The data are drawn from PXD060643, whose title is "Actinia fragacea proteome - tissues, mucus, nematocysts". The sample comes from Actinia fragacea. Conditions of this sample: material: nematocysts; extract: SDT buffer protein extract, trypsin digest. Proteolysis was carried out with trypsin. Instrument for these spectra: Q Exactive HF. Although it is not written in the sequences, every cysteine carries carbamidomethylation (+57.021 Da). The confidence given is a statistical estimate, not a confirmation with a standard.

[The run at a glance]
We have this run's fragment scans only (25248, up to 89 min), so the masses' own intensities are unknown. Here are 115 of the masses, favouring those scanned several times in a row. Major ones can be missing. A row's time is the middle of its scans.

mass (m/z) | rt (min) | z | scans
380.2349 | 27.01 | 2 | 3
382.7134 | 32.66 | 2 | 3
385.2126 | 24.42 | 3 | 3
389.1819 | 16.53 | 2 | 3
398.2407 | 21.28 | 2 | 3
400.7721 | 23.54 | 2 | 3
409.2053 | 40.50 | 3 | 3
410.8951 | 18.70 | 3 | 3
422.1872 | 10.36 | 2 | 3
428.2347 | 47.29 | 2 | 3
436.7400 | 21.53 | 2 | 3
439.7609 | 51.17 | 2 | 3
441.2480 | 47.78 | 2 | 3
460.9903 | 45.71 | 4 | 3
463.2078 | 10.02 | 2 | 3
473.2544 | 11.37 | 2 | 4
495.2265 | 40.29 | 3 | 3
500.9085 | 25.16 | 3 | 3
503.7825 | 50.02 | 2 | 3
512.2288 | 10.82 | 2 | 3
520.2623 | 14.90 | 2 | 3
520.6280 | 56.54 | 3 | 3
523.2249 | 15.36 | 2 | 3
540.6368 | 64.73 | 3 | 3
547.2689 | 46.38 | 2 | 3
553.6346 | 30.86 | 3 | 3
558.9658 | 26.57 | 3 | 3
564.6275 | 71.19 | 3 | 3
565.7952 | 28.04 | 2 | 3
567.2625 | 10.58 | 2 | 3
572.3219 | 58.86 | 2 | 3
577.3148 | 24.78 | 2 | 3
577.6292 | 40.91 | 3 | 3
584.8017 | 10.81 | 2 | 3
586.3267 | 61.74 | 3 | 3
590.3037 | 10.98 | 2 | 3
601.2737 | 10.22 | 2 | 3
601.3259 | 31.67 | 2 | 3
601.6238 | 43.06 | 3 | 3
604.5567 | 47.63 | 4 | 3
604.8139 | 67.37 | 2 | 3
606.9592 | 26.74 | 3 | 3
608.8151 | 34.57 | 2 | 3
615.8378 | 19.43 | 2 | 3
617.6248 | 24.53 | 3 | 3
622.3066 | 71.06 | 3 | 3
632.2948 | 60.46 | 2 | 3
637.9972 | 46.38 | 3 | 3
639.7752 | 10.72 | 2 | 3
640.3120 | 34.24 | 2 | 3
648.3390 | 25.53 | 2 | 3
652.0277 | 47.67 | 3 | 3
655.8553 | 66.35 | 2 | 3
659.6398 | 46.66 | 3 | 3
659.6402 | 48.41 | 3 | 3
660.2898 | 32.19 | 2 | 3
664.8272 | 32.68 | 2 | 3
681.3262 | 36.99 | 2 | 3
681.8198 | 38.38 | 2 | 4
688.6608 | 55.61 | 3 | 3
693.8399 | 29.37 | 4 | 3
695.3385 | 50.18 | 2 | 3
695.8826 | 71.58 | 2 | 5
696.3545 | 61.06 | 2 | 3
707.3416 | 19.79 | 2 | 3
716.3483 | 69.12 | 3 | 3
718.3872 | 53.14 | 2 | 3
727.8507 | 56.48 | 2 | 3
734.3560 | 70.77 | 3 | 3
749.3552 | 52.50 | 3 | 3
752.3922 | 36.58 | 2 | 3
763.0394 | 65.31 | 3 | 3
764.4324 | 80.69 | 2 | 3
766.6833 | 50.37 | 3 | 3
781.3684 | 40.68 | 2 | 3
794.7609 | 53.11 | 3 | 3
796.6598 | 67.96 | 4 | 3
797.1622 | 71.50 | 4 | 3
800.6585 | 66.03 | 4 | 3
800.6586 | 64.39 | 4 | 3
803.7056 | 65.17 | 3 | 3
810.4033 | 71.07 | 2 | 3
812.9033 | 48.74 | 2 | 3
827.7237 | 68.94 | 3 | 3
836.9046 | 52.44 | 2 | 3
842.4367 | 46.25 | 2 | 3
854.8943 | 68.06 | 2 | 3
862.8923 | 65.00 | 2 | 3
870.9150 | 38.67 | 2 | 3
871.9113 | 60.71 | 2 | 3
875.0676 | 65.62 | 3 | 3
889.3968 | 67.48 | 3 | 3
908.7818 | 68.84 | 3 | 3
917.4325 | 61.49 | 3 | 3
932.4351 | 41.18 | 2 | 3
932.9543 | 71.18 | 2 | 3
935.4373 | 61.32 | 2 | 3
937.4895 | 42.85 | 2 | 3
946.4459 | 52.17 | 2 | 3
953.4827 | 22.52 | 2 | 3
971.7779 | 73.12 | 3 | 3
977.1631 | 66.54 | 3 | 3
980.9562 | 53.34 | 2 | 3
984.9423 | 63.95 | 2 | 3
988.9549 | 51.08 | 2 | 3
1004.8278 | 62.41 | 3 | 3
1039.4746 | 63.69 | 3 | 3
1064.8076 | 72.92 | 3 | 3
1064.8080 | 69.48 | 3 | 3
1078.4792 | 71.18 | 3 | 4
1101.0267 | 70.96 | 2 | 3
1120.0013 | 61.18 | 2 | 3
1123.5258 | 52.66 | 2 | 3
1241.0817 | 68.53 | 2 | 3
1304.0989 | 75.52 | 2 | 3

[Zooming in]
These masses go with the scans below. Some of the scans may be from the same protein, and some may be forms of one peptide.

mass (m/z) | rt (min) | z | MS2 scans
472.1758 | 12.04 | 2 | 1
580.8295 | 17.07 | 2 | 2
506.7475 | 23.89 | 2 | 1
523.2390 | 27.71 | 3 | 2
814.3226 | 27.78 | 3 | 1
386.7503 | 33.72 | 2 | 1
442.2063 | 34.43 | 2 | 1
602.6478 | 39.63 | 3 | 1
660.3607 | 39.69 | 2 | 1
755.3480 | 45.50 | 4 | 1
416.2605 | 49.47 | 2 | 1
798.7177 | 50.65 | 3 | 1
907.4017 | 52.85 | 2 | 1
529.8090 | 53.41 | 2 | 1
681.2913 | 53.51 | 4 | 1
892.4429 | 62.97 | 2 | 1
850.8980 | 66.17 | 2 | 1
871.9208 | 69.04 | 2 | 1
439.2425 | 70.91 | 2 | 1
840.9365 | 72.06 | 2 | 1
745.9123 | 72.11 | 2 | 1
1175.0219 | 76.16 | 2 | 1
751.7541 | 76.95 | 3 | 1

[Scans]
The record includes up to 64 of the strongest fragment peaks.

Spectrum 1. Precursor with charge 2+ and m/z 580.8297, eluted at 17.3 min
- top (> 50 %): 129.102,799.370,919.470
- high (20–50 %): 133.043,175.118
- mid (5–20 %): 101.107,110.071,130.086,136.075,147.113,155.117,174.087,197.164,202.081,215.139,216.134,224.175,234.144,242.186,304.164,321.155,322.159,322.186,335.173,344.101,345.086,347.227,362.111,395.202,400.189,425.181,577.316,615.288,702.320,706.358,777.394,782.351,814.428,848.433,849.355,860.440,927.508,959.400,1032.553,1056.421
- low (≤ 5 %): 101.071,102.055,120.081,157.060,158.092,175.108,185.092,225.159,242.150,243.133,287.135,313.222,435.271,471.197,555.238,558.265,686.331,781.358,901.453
Ranking: {"KITENVELSK": 0.99}
Protein: Uncharacterized protein LOC116302132 (LOC116302132, A0A6P8IJX3, Actinia tenebrosa)
Marked peaks:
101.107,a1
102.055,Imm-E
129.102,y1-18
130.086,y1-17
147.113,y1
216.134,y2-18
224.175,b2-18
225.159,b2-17
234.144,y2
242.186,b2
347.227,y3
814.428,b7
901.453,y8-18
919.470,y8
927.508,b8
1032.553,y9

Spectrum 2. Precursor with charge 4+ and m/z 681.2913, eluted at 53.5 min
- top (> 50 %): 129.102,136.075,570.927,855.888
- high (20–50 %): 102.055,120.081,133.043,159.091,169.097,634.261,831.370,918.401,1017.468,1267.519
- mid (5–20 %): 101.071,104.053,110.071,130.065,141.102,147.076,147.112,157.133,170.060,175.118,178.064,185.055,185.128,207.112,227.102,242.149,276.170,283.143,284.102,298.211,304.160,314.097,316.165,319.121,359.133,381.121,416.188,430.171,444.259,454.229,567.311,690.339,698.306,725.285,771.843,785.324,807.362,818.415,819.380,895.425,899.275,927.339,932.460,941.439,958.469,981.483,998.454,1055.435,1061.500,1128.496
Ranking: {"YGCCWDGLPAFKPDKSDCMVCR": 0.99}
Protein: Uncharacterized protein LOC116287301 (LOC116287301, A0A6P8H2K3, Actinia tenebrosa)
Marked peaks:
104.053,Imm-M
120.081,Imm-F
133.043,Imm-C(cam)
136.075,Imm-Y
141.102,internal PA-28
159.091,Imm-W
169.097,internal PA
175.118,y1
276.170,internal FK
316.165,internal PAF
359.133,internal WDG
381.121,b3
444.259,internal PAFK
570.927,y14^3
634.261,y10^2
698.306,y11^2
725.285,y5
771.843,y12^2
807.362,y13^2
855.888,y14^2
899.275,b7
927.339,y7
998.454,y17^2
1055.435,y8
1267.519,y10

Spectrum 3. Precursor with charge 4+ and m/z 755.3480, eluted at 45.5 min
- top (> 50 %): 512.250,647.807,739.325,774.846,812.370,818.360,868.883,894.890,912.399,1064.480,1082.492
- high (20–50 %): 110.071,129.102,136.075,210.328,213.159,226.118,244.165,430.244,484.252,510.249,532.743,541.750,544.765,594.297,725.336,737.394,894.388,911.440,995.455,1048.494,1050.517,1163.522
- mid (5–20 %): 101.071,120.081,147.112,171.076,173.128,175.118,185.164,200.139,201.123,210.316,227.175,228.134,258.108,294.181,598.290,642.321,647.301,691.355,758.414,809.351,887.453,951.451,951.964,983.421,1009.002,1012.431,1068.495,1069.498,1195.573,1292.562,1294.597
Ranking: {"VLCHPSSVDSLSTSAGQEDHVSMGGFSAR": 0.99}
Protein: Histidine ammonia-lyase (LOC116301405, A0A6P8IIF0, Actinia tenebrosa)
Marked peaks:
101.071,Imm-Q
110.071,Imm-H
120.081,Imm-F
173.128,internal SL-28
175.118,y1
185.164,a2
201.123,internal SL
213.159,b2
258.108,internal QE
510.249,b4
532.743,b10-18^2
541.750,b10^2
594.297,y6
598.290,b11^2
725.336,y7
739.325,y14^2
774.846,y15^2
809.351,y16-18^2
812.370,y8
818.360,y16^2
868.883,y17^2
911.440,y9
912.399,y18^2
995.455,b9
1048.494,y10
1064.480,b10-18
1082.492,b10
1163.522,y11
1195.573,b11
1292.562,y12

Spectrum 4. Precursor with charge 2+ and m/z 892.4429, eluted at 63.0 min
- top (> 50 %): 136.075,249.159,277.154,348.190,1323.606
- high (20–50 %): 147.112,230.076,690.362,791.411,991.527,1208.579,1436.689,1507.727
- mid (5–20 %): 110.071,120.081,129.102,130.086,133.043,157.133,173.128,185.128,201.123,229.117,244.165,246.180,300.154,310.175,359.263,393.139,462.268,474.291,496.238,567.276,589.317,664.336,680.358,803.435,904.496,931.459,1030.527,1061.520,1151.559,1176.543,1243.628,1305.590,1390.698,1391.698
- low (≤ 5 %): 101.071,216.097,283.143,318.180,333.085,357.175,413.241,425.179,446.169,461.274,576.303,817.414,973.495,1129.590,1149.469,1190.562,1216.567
Ranking: {"YIALDGCSLTTDDLVK": 0.99}
Protein: Histidine ammonia-lyase (LOC116301405, A0A6P8IIF0, Actinia tenebrosa)
Marked peaks:
129.102,y1-18
130.086,y1-17
133.043,Imm-C(cam)
136.075,Imm-Y
147.112,y1
157.133,internal IA-28
173.128,internal SL-28
185.128,internal IA
201.123,internal SL
229.117,internal LD
246.180,y2
249.159,a2
277.154,b2
300.154,internal ALD
333.085,internal DGC
348.190,b3
357.175,internal ALDG
359.263,y3
413.241,internal IALD
446.169,internal LDGC
461.274,b4
474.291,y4
567.276,y10-18^2
576.303,b5
589.317,y5
690.362,y6
791.411,y7
904.496,y8
991.527,y9
1151.559,y10
1190.562,y11-18
1208.579,y11
1305.590,y12-18
1323.606,y12
1436.689,y13
1507.727,y14

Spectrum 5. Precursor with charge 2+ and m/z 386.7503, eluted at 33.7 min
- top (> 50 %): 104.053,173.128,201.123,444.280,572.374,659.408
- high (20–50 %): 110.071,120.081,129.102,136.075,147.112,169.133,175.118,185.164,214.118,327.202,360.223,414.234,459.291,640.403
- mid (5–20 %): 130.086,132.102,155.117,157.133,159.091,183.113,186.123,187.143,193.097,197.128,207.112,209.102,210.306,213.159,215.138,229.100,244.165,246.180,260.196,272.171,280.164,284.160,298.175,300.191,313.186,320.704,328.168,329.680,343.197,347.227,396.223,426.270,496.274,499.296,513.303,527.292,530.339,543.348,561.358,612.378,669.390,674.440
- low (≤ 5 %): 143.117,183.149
Ranking: {"LSKPSLK": 0.95}
Protein: DNA excision repair protein ERCC-6 (LOC116299309, A0A6P8ID01, Actinia tenebrosa)
Marked peaks:
129.102,y1-18
130.086,y1-17
147.112,y1
173.128,a2
183.113,b2-18
201.123,b2
260.196,y2
280.164,internal PSL-18
298.175,internal PSL
313.186,internal SKP
347.227,y3
426.270,b4
444.280,y4
496.274,b5-17
513.303,b5
572.374,y5
659.408,y6

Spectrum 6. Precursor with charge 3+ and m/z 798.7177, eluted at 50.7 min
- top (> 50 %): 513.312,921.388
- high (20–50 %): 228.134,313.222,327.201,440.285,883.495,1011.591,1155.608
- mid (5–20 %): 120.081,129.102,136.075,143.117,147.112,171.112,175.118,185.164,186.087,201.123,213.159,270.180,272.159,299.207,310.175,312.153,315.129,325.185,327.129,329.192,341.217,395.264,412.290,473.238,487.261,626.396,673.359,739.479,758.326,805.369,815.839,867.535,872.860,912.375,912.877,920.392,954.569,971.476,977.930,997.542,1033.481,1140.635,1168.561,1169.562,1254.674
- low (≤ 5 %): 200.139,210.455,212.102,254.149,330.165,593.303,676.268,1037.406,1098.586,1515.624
Ranking: {"LGGIVIPNDGQCHLDSSGTYYK": 0.99}
Protein: Integrin beta (LOC116295643, A0A6P8I3A9, Actinia tenebrosa)
Marked peaks:
129.102,y1-18
136.075,Imm-Y
143.117,a2
147.112,y1
171.112,b2
200.139,a3
228.134,b3
270.180,internal GIV
310.175,y2
313.222,a4
325.185,internal IPN
327.129,internal PND
327.201,internal GGIV
341.217,b4
412.290,a5
440.285,b5
473.238,y3
758.326,y13^2
805.369,y7
815.839,y14^2
872.860,y15^2
912.375,y16-18^2
912.877,y16-17^2
920.392,y8
921.388,y16^2
977.930,y17^2
1033.481,y9
Looks chimeric with: EVTLGTNPISVSAPGR [z=2] - y1 175.118, y3 329.192, b3 330.165, y5 487.261, y7 673.359, y9 883.495, y10 997.542, y11 1098.586, y12 1155.608

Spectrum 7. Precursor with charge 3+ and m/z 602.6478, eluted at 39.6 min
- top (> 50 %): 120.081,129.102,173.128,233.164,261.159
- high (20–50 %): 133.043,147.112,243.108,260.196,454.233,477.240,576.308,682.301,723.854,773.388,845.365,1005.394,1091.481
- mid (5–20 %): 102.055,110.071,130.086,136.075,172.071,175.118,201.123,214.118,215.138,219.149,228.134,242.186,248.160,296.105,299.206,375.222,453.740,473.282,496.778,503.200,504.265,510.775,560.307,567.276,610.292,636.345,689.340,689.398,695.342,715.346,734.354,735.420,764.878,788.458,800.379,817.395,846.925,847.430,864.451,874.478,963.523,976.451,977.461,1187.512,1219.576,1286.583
Ranking: {"LFVGGLKDNQTEEDIK": 0.99}
Protein: Heterogeneous nuclear ribonucleoprotein A1-like (LOC116292888, A0A6P8HM69, Actinia tenebrosa)
Marked peaks:
102.055,Imm-E
120.081,Imm-F
129.102,y1-18
130.086,y1-17
147.112,y1
214.118,internal VGG
228.134,internal GGL
233.164,a2
242.186,y2-18
243.108,internal NQ
260.196,y2
261.159,b2
375.222,y3
504.265,y4
610.292,y10^2
695.342,y12^2
715.346,y13-17^2
723.854,y13^2
734.354,y6
773.388,y14^2
846.925,y15^2
847.430,y15^2 13C
976.451,y8
977.461,y8 13C
1091.481,y9
1219.576,y10
Looks chimeric with: LGKNEIHDIVLVGGSTR [z=3] - y1 175.118, b3 299.206, y5 477.240, y6 576.308, y8 788.458

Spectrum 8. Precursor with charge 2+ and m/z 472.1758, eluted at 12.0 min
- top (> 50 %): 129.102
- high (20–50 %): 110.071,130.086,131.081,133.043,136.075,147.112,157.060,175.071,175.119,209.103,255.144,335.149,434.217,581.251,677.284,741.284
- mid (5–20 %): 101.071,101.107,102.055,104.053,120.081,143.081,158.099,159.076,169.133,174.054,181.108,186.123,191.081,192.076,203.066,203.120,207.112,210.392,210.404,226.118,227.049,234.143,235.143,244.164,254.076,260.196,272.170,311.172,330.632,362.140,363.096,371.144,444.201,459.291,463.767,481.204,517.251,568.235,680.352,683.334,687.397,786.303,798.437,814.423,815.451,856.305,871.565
Ranking: {"SDCM[Oxidation]VCR": 0.99}
Protein: Uncharacterized protein LOC116287301 (LOC116287301, A0A6P8H2K3, Actinia tenebrosa)
Marked peaks:
104.053,Imm-M
133.043,Imm-C(cam)
175.071,a2
175.119,y1
203.066,b2
335.149,y2
363.096,b3
371.144,y5^2
434.217,y3
517.251,y4-64
581.251,y4
677.284,y5-64
741.284,y5
856.305,y6

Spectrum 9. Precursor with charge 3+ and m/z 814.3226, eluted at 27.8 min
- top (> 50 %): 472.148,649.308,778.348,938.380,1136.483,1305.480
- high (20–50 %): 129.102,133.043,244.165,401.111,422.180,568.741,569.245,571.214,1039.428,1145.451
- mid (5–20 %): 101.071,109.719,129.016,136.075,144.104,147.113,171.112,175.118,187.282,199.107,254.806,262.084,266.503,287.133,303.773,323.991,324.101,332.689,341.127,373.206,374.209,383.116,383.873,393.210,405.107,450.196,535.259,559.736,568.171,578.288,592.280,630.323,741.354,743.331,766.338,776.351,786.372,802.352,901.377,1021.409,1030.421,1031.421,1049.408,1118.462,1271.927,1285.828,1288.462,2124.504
Ranking: {"KYTGQYCEDCPTCEGGICSR": 0.99}
Protein: Integrin beta (LOC116295643, A0A6P8I3A9, Actinia tenebrosa)
Marked peaks:
101.071,Imm-Q
133.043,Imm-C(cam)
136.075,Imm-Y
171.112,internal GI
175.118,y1
199.107,internal PT
262.084,internal TC
287.133,internal TGQ
324.101,internal YC
393.210,b3
405.107,internal CED
422.180,y3
450.196,internal YTGQ
535.259,y4
559.736,y10-18^2
568.171,internal YCED
568.741,y10^2
569.245,y10^2 13C
578.288,b5
592.280,y5
649.308,y6
741.354,b6
778.348,y7
901.377,b7
938.380,y8
1021.409,y9-18
1030.421,b8
1031.421,b8 13C
1039.428,y9
1118.462,y10-18
1136.483,y10
1145.451,b9
1288.462,b10-17
1305.480,b10

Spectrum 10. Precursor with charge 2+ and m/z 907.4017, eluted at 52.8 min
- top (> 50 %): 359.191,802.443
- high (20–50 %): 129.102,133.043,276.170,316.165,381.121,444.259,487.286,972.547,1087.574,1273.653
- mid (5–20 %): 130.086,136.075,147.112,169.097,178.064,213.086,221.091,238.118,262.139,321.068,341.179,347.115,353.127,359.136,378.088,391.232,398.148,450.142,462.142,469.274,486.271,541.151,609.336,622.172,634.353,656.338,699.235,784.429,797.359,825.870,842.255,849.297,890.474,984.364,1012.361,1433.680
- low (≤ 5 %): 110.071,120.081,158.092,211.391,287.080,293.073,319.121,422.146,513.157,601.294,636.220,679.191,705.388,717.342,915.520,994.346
Ranking: {"YGCCWDGLPAFKPDK": 0.99}
Protein: Uncharacterized protein LOC116287301 (LOC116287301, A0A6P8H2K3, Actinia tenebrosa)
Marked peaks:
120.081,Imm-F
129.102,y1-18
130.086,y1-17
133.043,Imm-C(cam)
136.075,Imm-Y
147.112,y1
169.097,internal PA
213.086,internal PD
221.091,b2
262.139,y2
276.170,internal FK
293.073,internal CC-28
316.165,internal PAF
319.121,internal CW-28
321.068,internal CC
341.179,y3-18
347.115,internal CW
353.127,a3
359.136,internal WDG
359.191,y3
378.088,internal GCC
381.121,b3
444.259,internal PAFK
462.142,internal CWD
469.274,y4-18
487.286,y4
513.157,a4
541.151,b4
622.172,internal CCWD
634.353,y5
656.338,internal PAFKPD
705.388,y6
717.342,y12^2
784.429,y7-18
797.359,y13^2
802.443,y7
825.870,y14^2
842.255,b6
915.520,y8
972.547,y9
984.364,a8
994.346,b8-18
1012.361,b8
1087.574,y10
1273.653,y11
1433.680,y12

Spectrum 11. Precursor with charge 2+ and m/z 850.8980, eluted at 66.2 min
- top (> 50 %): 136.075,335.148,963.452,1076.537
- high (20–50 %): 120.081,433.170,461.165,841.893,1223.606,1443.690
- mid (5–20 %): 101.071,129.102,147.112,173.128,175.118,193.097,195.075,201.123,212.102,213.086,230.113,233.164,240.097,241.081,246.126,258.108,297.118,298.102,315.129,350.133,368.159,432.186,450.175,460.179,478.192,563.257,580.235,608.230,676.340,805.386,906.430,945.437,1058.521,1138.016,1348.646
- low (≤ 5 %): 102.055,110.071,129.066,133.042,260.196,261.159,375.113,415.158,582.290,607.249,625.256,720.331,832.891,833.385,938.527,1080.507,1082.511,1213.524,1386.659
Ranking: {"QEGYFLGTELIDCR": 0.99}
Protein: MORN repeat-containing protein 4-like (LOC116289962, A0A6P8HCG5, Actinia tenebrosa)
Marked peaks:
101.071,a1
102.055,Imm-E
120.081,Imm-F
133.042,Imm-C(cam)
136.075,Imm-Y
175.118,y1
230.113,a2
233.164,internal FL-28
240.097,b2-18
241.081,b2-17
258.108,b2
261.159,internal FL
297.118,b3-18
298.102,b3-17
315.129,b3
335.148,y2
350.133,internal EGY
368.159,internal GYF
450.175,y3
460.179,b4-18
461.165,b4-17
478.192,b4
563.257,y4
607.249,b5-18
608.230,b5-17
625.256,b5
676.340,y5
720.331,b6-18
805.386,y6
841.893,precursor-18^2
906.430,y7
945.437,y8-18
963.452,y8
1058.521,y9-18
1076.537,y9
1223.606,y10
1348.646,b12-18
1386.659,y11
1443.690,y12

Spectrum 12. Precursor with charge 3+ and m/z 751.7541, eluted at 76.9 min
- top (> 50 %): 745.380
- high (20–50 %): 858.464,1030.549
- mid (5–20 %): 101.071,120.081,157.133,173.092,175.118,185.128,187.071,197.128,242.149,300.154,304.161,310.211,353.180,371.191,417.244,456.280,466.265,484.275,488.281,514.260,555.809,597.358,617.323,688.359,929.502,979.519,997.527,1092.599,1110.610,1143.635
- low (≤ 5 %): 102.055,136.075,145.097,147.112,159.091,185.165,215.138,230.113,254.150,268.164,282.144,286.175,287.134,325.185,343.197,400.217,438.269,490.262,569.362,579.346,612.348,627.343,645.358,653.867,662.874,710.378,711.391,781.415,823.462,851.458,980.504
Ranking: {"EGLALINGTQLITALGAEALER": 0.99}
Protein: Histidine ammonia-lyase (LOC116301405, A0A6P8IIF0, Actinia tenebrosa)
Marked peaks:
101.071,Imm-Q
102.055,a1
145.097,internal TA-28
157.133,internal LA-28
173.092,internal TA
175.118,y1
185.128,internal LA
187.071,b2
197.128,internal IT-18
215.138,internal IT
230.113,internal TQ
242.149,internal QL
268.164,internal ITA-18
282.144,b3-18
286.175,internal ITA
287.134,y2-17
300.154,b3
304.161,y2
343.197,a4
353.180,b4-18
371.191,b4
400.217,y3-17
417.244,y3
456.280,a5
466.265,b5-18
484.275,b5
488.281,y4
569.362,a6
579.346,b6-18
597.358,b6
617.323,y5
688.359,y6
745.380,y7
851.458,b9-18
858.464,y8
929.502,y9
979.519,b10-18
980.504,b10-17
997.527,b10
1030.549,y10
1092.599,b11-18
1110.610,b11
1143.635,y11

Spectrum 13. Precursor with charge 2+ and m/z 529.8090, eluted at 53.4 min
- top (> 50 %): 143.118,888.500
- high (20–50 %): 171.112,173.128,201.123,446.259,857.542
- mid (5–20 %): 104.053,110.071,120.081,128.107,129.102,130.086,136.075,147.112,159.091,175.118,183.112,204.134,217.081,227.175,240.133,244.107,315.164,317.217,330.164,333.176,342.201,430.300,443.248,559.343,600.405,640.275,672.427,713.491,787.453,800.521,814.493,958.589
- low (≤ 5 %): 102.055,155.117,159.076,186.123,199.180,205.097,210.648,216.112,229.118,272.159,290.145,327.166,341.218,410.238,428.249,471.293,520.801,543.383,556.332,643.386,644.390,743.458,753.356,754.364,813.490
Ranking: {"AVTDLLLEGK": 0.99}
Protein: Histidine ammonia-lyase (LOC116301405, A0A6P8IIF0, Actinia tenebrosa)
Marked peaks:
102.055,Imm-E
129.102,y1-18
130.086,y1-17
143.118,a2
147.112,y1
171.112,b2
186.123,y2-18
199.180,internal LL-28
204.134,y2
217.081,internal TD
227.175,internal LL
229.118,internal DL
272.159,b3
315.164,y3-18
330.164,internal TDL
333.176,y3
342.201,internal DLL
428.249,y4-18
443.248,internal TDLL
446.259,y4
520.801,precursor-18^2
559.343,y5
672.427,y6
787.453,y7
888.500,y8
Looks chimeric with: VTGSIGLLGIK [z=2] - b2 201.123, y3 317.217, y4 430.300, y5 543.383, y6 600.405, y7 713.491, y8 800.521, y9 857.542, y10 958.589

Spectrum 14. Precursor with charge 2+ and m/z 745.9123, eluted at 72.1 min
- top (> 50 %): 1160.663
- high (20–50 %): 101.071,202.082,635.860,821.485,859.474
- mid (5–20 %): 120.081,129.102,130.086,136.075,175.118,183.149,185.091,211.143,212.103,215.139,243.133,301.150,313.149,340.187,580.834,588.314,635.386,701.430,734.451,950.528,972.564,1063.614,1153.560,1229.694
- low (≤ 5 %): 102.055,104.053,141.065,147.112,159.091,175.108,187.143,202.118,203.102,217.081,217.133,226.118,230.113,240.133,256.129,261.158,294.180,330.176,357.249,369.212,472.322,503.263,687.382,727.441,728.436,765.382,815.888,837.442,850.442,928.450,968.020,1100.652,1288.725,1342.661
Ranking: unidentified

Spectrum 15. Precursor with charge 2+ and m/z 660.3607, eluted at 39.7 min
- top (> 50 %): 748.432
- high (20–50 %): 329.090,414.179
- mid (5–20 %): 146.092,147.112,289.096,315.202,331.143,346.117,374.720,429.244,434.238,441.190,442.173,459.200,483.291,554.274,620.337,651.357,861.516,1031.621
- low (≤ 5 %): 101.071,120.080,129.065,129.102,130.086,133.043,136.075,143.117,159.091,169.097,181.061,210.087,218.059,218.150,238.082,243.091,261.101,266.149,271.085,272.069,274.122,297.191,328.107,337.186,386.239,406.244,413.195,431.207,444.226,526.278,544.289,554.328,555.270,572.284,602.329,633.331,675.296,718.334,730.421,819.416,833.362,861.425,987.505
Ranking: none found

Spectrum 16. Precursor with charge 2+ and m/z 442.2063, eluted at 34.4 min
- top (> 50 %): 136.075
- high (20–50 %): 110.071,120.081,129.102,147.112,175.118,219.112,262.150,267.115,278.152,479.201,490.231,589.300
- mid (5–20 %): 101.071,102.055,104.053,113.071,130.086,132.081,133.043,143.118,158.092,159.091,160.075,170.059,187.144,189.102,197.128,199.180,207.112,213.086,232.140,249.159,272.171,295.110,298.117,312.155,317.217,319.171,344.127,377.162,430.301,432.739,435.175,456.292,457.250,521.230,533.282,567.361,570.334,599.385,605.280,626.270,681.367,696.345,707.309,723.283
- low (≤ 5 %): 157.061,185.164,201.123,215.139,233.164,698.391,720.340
Ranking: {"YMVPDMK": 0.99}
Protein: Histidine ammonia-lyase (LOC116301405, A0A6P8IIF0, Actinia tenebrosa)
Marked peaks:
104.053,Imm-M
129.102,y1-18
130.086,y1-17
136.075,Imm-Y
147.112,y1
267.115,a2
278.152,y2
295.110,b2
312.155,internal VPD
344.127,internal PDM
490.231,y4
589.300,y5
720.340,y6

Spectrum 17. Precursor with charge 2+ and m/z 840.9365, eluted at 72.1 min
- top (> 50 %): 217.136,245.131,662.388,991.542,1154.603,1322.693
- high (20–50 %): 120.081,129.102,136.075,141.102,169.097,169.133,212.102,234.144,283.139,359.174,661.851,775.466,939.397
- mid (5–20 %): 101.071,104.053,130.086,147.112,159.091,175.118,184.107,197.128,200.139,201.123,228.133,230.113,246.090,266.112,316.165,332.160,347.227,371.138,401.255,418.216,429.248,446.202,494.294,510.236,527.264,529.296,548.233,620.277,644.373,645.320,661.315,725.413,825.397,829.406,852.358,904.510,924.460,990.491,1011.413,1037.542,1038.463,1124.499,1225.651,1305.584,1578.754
Ranking: {"LMNPAYSELPAFLSK": 0.99}
Protein: Histidine ammonia-lyase (LOC116301405, A0A6P8IIF0, Actinia tenebrosa)
Marked peaks:
104.053,Imm-M
120.081,Imm-F
129.102,y1-18
130.086,y1-17
136.075,Imm-Y
141.102,internal PA-28
147.112,y1
169.097,internal PA
184.107,internal NP-28
201.123,internal LS
212.102,internal NP
217.136,a2
234.144,y2
245.131,b2
246.090,internal MN
283.139,internal NPA
316.165,internal PAF
332.160,internal PAY
347.227,y3
359.174,b3
429.248,internal LPAF
446.202,internal NPAY
494.294,y4
510.236,b5-17
527.264,b5
548.233,internal PAYSE
644.373,y6-18
661.315,internal PAYSEL
661.851,y12^2
662.388,y6
775.466,y7
904.510,y8
991.542,y9
1154.603,y10
1225.651,y11
1322.693,y12

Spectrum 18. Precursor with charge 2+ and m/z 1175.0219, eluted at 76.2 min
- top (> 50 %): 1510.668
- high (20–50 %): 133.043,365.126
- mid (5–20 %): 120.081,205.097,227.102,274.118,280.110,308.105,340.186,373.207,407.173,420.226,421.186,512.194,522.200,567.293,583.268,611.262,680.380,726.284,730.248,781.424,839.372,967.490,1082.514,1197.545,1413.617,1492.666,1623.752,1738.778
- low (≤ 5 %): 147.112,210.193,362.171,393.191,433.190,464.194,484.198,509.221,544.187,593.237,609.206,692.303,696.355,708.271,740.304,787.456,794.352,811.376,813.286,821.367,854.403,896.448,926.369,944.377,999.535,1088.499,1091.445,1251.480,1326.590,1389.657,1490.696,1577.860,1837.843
Ranking: {"GFCFVDLPSEDDADTLFCLK": 0.99}
Protein: Heterogeneous nuclear ribonucleoprotein A1-like (LOC116292888, A0A6P8HM69, Actinia tenebrosa)
Marked peaks:
120.081,Imm-F
133.043,Imm-C(cam)
147.112,y1
205.097,b2
280.110,internal FC-28
308.105,internal FC
362.171,internal FVD
365.126,b3
407.173,internal CFV
420.226,y3
421.186,internal LFC
484.198,a4
512.194,b4
522.200,internal CFVD
544.187,internal PSEDD
567.293,y4
583.268,a5
611.262,b5
680.380,y5
708.271,b6-18
726.284,b6
781.424,y6
811.376,a7
821.367,b7-18
839.372,b7
896.448,y7
967.490,y8
1082.514,y9
1197.545,y10
1326.590,y11
1413.617,y12
1492.666,y13-18
1510.668,y13
1623.752,y14
1738.778,y15
1837.843,y16

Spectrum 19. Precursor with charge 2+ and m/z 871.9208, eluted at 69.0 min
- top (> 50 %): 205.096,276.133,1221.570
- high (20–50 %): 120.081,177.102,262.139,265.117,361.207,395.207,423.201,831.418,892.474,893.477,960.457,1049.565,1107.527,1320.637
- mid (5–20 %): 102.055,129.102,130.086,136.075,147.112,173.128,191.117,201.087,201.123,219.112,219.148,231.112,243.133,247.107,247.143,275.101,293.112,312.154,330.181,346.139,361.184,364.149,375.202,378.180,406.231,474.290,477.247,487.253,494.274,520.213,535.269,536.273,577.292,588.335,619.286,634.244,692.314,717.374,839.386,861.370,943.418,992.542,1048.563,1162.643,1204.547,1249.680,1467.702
Ranking: {"GFAFVNFENENIVDK": 0.99}
Protein: Heterogeneous nuclear ribonucleoprotein A1-like (LOC116292888, A0A6P8HM69, Actinia tenebrosa)
Marked peaks:
102.055,Imm-E
120.081,Imm-F
129.102,y1-18
130.086,y1-17
147.112,y1
177.102,a2
191.117,internal FA-28
205.096,b2
219.112,internal FA
219.148,internal FV-28
247.143,internal FV
262.139,y2
276.133,b3
361.184,internal FVN
361.207,y3
395.207,a4
423.201,b4
474.290,y4
588.335,y5
619.286,b6-17
717.374,y6
831.418,y7
960.457,y8
1107.527,y9
1204.547,y10-17
1221.570,y10
1320.637,y11
1467.702,y12
Looks chimeric with: EYAESLGVPFLETSAK [z=2] - b2 293.112, b3 364.149, y5 535.269, y8 892.474, y10 1048.563

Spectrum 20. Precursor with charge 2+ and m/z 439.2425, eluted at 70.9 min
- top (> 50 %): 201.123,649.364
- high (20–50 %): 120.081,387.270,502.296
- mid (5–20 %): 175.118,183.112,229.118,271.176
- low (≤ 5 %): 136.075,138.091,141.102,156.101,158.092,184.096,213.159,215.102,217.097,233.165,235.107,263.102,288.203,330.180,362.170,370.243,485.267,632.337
Ranking: {"DLFDVLR": 0.99}
Protein: Uncharacterized protein LOC116288527 (LOC116288527, A0A6P8H7B5, Actinia tenebrosa)
Marked peaks:
120.081,Imm-F
158.092,y1-17
175.118,y1
201.123,a2
213.159,internal VL
215.102,internal DV
229.118,b2
235.107,internal FD-28
263.102,internal FD
271.176,y2-17
288.203,y2
362.170,internal FDV
370.243,y3-17
387.270,y3
485.267,y4-17
502.296,y4
632.337,y5-17
649.364,y5

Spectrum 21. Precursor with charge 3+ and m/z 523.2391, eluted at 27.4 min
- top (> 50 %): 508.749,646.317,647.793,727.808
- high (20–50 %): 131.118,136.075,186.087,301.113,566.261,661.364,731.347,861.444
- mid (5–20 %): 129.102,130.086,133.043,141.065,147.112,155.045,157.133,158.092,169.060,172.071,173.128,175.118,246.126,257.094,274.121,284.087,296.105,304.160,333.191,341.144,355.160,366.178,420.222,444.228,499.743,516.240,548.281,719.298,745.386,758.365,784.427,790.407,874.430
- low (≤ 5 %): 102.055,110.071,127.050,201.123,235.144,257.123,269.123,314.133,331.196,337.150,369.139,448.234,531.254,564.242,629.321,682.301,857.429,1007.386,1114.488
Ranking: {"LCYDERPGECIR": 0.99}
Protein: Uncharacterized protein LOC116287301 (LOC116287301, A0A6P8H2K3, Actinia tenebrosa)
Marked peaks:
102.055,Imm-E
133.043,Imm-C(cam)
136.075,Imm-Y
158.092,y1-17
175.118,y1
246.126,a2
274.121,b2
366.178,y6^2
444.228,y7^2
448.234,y3
499.743,y8-18^2
508.749,y8^2
564.242,internal YDER
566.261,y9^2
647.793,y10^2
719.298,y11-17^2
727.808,y11^2
731.347,y6
1114.488,y9-17
Looks chimeric with: ANAELQSWK [z=2] - y1 147.112, b2 186.087, b3 257.123, y2 333.191, y3 420.222, y4 548.281, y5 661.364, y6 790.407, y7 861.444

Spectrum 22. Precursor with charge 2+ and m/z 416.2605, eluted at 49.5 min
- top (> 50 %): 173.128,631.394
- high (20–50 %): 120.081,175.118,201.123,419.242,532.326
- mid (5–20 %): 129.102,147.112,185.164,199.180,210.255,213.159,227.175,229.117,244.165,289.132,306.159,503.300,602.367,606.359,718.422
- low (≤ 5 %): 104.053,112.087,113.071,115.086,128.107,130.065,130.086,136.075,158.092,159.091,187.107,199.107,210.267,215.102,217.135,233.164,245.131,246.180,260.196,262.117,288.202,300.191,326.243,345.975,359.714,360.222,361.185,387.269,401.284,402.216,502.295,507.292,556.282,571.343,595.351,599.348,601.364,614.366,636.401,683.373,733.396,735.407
Ranking: {"SIVLLMR": 0.85}
Protein: Heterogeneous nuclear ribonucleoprotein A1-like (LOC116292888, A0A6P8HM69, Actinia tenebrosa)
Marked peaks:
104.053,Imm-M
112.087,Imm-R-17
158.092,y1-17
173.128,a2
175.118,y1
185.164,internal IV-28
199.180,internal LL-28
201.123,b2
213.159,internal IV
217.135,internal LM-28
227.175,internal LL
245.131,internal LM
289.132,y2-17
300.191,b3
306.159,y2
326.243,internal IVL
402.216,y3-17
419.242,y3
532.326,y4
614.366,y5-17
631.394,y5

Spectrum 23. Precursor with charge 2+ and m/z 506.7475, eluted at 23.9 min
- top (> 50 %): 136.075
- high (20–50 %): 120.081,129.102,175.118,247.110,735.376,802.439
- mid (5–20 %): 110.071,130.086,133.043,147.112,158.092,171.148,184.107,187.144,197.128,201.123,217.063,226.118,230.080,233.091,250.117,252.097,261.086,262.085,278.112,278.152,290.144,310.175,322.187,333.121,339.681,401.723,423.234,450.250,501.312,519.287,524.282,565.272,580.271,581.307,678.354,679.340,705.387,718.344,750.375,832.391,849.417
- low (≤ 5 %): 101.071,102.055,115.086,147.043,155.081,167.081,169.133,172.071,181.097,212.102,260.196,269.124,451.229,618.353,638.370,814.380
Ranking: {"YNGPGTFTR": 0.99}
Protein: MORN repeat-containing protein 4-like (LOC116289962, A0A6P8HCG5, Actinia tenebrosa)
Marked peaks:
120.081,Imm-F
136.075,Imm-Y
155.081,internal GP
158.092,y1-17
172.071,internal NG
175.118,y1
212.102,internal GPG
250.117,a2
261.086,b2-17
269.124,internal NGP
278.112,b2
339.681,y6^2
423.234,y3
524.282,y4
581.307,y5
678.354,y6
718.344,y7-17
735.376,y7
832.391,y8-17
849.417,y8
Looks chimeric with: M[Oxidation]NAVEEFR [z=2] - b2 262.085, y2 322.187, b3 333.121, y3 451.229, y4 580.271, y5 679.340, y6 750.375

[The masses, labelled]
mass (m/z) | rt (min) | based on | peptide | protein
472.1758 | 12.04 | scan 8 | SDCM[Oxidation]VCR | Uncharacterized protein LOC116287301 (A0A6P8H2K3)
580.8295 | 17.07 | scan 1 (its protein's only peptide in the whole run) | KITENVELSK | Uncharacterized protein LOC116302132 (A0A6P8IJX3) (rests on one peptide)
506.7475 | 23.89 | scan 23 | YNGPGTFTR | MORN repeat-containing protein 4-like (A0A6P8HCG5)
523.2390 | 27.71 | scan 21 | LCYDERPGECIR | Uncharacterized protein LOC116287301 (A0A6P8H2K3)
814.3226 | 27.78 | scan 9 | KYTGQYCEDCPTCEGGICSR | Integrin beta (A0A6P8I3A9)
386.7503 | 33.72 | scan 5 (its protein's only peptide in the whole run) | LSKPSLK | DNA excision repair protein ERCC-6 (A0A6P8ID01) (rests on one peptide)
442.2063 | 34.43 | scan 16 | YMVPDMK | Histidine ammonia-lyase (A0A6P8IIF0)
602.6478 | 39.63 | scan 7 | LFVGGLKDNQTEEDIK | Heterogeneous nuclear ribonucleoprotein A1-like (A0A6P8HM69)
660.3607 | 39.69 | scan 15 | unknown | -
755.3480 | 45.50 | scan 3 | VLCHPSSVDSLSTSAGQEDHVSMGGFSAR | Histidine ammonia-lyase (A0A6P8IIF0)
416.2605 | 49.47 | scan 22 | SIVLLMR | Heterogeneous nuclear ribonucleoprotein A1-like (A0A6P8HM69)
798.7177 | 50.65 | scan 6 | LGGIVIPNDGQCHLDSSGTYYK | Integrin beta (A0A6P8I3A9)
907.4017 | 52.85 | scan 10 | YGCCWDGLPAFKPDK | Uncharacterized protein LOC116287301 (A0A6P8H2K3)
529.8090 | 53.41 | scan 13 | AVTDLLLEGK | Histidine ammonia-lyase (A0A6P8IIF0)
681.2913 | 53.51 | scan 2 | YGCCWDGLPAFKPDKSDCMVCR | Uncharacterized protein LOC116287301 (A0A6P8H2K3)
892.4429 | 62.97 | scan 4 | YIALDGCSLTTDDLVK | Histidine ammonia-lyase (A0A6P8IIF0)
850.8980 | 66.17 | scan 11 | QEGYFLGTELIDCR | MORN repeat-containing protein 4-like (A0A6P8HCG5)
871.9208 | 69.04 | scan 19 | GFAFVNFENENIVDK | Heterogeneous nuclear ribonucleoprotein A1-like (A0A6P8HM69)
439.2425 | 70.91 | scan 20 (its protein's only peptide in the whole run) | DLFDVLR | Uncharacterized protein LOC116288527 (A0A6P8H7B5) (rests on one peptide)
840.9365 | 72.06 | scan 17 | LMNPAYSELPAFLSK | Histidine ammonia-lyase (A0A6P8IIF0)
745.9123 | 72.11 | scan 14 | unknown | -
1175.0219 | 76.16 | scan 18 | GFCFVDLPSEDDADTLFCLK | Heterogeneous nuclear ribonucleoprotein A1-like (A0A6P8HM69)
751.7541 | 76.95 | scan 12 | EGLALINGTQLITALGAEALER | Histidine ammonia-lyase (A0A6P8IIF0)

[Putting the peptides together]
- Scans 2, 8, 10 and 21: 4 peptides of Uncharacterized protein LOC116287301 (LOC116287301, A0A6P8H2K3, Actinia tenebrosa). These scans cover residues 95-106 and 157-178 of its 220 residues.
- Scans 3, 4, 12, 13, 16 and 17: 6 peptides of Histidine ammonia-lyase (LOC116301405, A0A6P8IIF0, Actinia tenebrosa). These scans cover residues 117-132, 306-327, 479-493, 517-545 and 600-616 of its 669 residues.
- Scans 6 and 9: 2 peptides of Integrin beta (LOC116295643, A0A6P8I3A9, Actinia tenebrosa). These scans cover residues 269-290 and 610-629 of its 784 residues.
- Scans 7, 18, 19 and 22: 4 peptides of Heterogeneous nuclear ribonucleoprotein A1-like (LOC116292888, A0A6P8HM69, Actinia tenebrosa). These scans cover residues 134-140, 149-168, 437-452 and 479-493 of its 645 residues.
- Scans 11 and 23: 2 peptides of MORN repeat-containing protein 4-like (LOC116289962, A0A6P8HCG5, Actinia tenebrosa). These scans cover residues 76-84 and 117-130 of its 166 residues.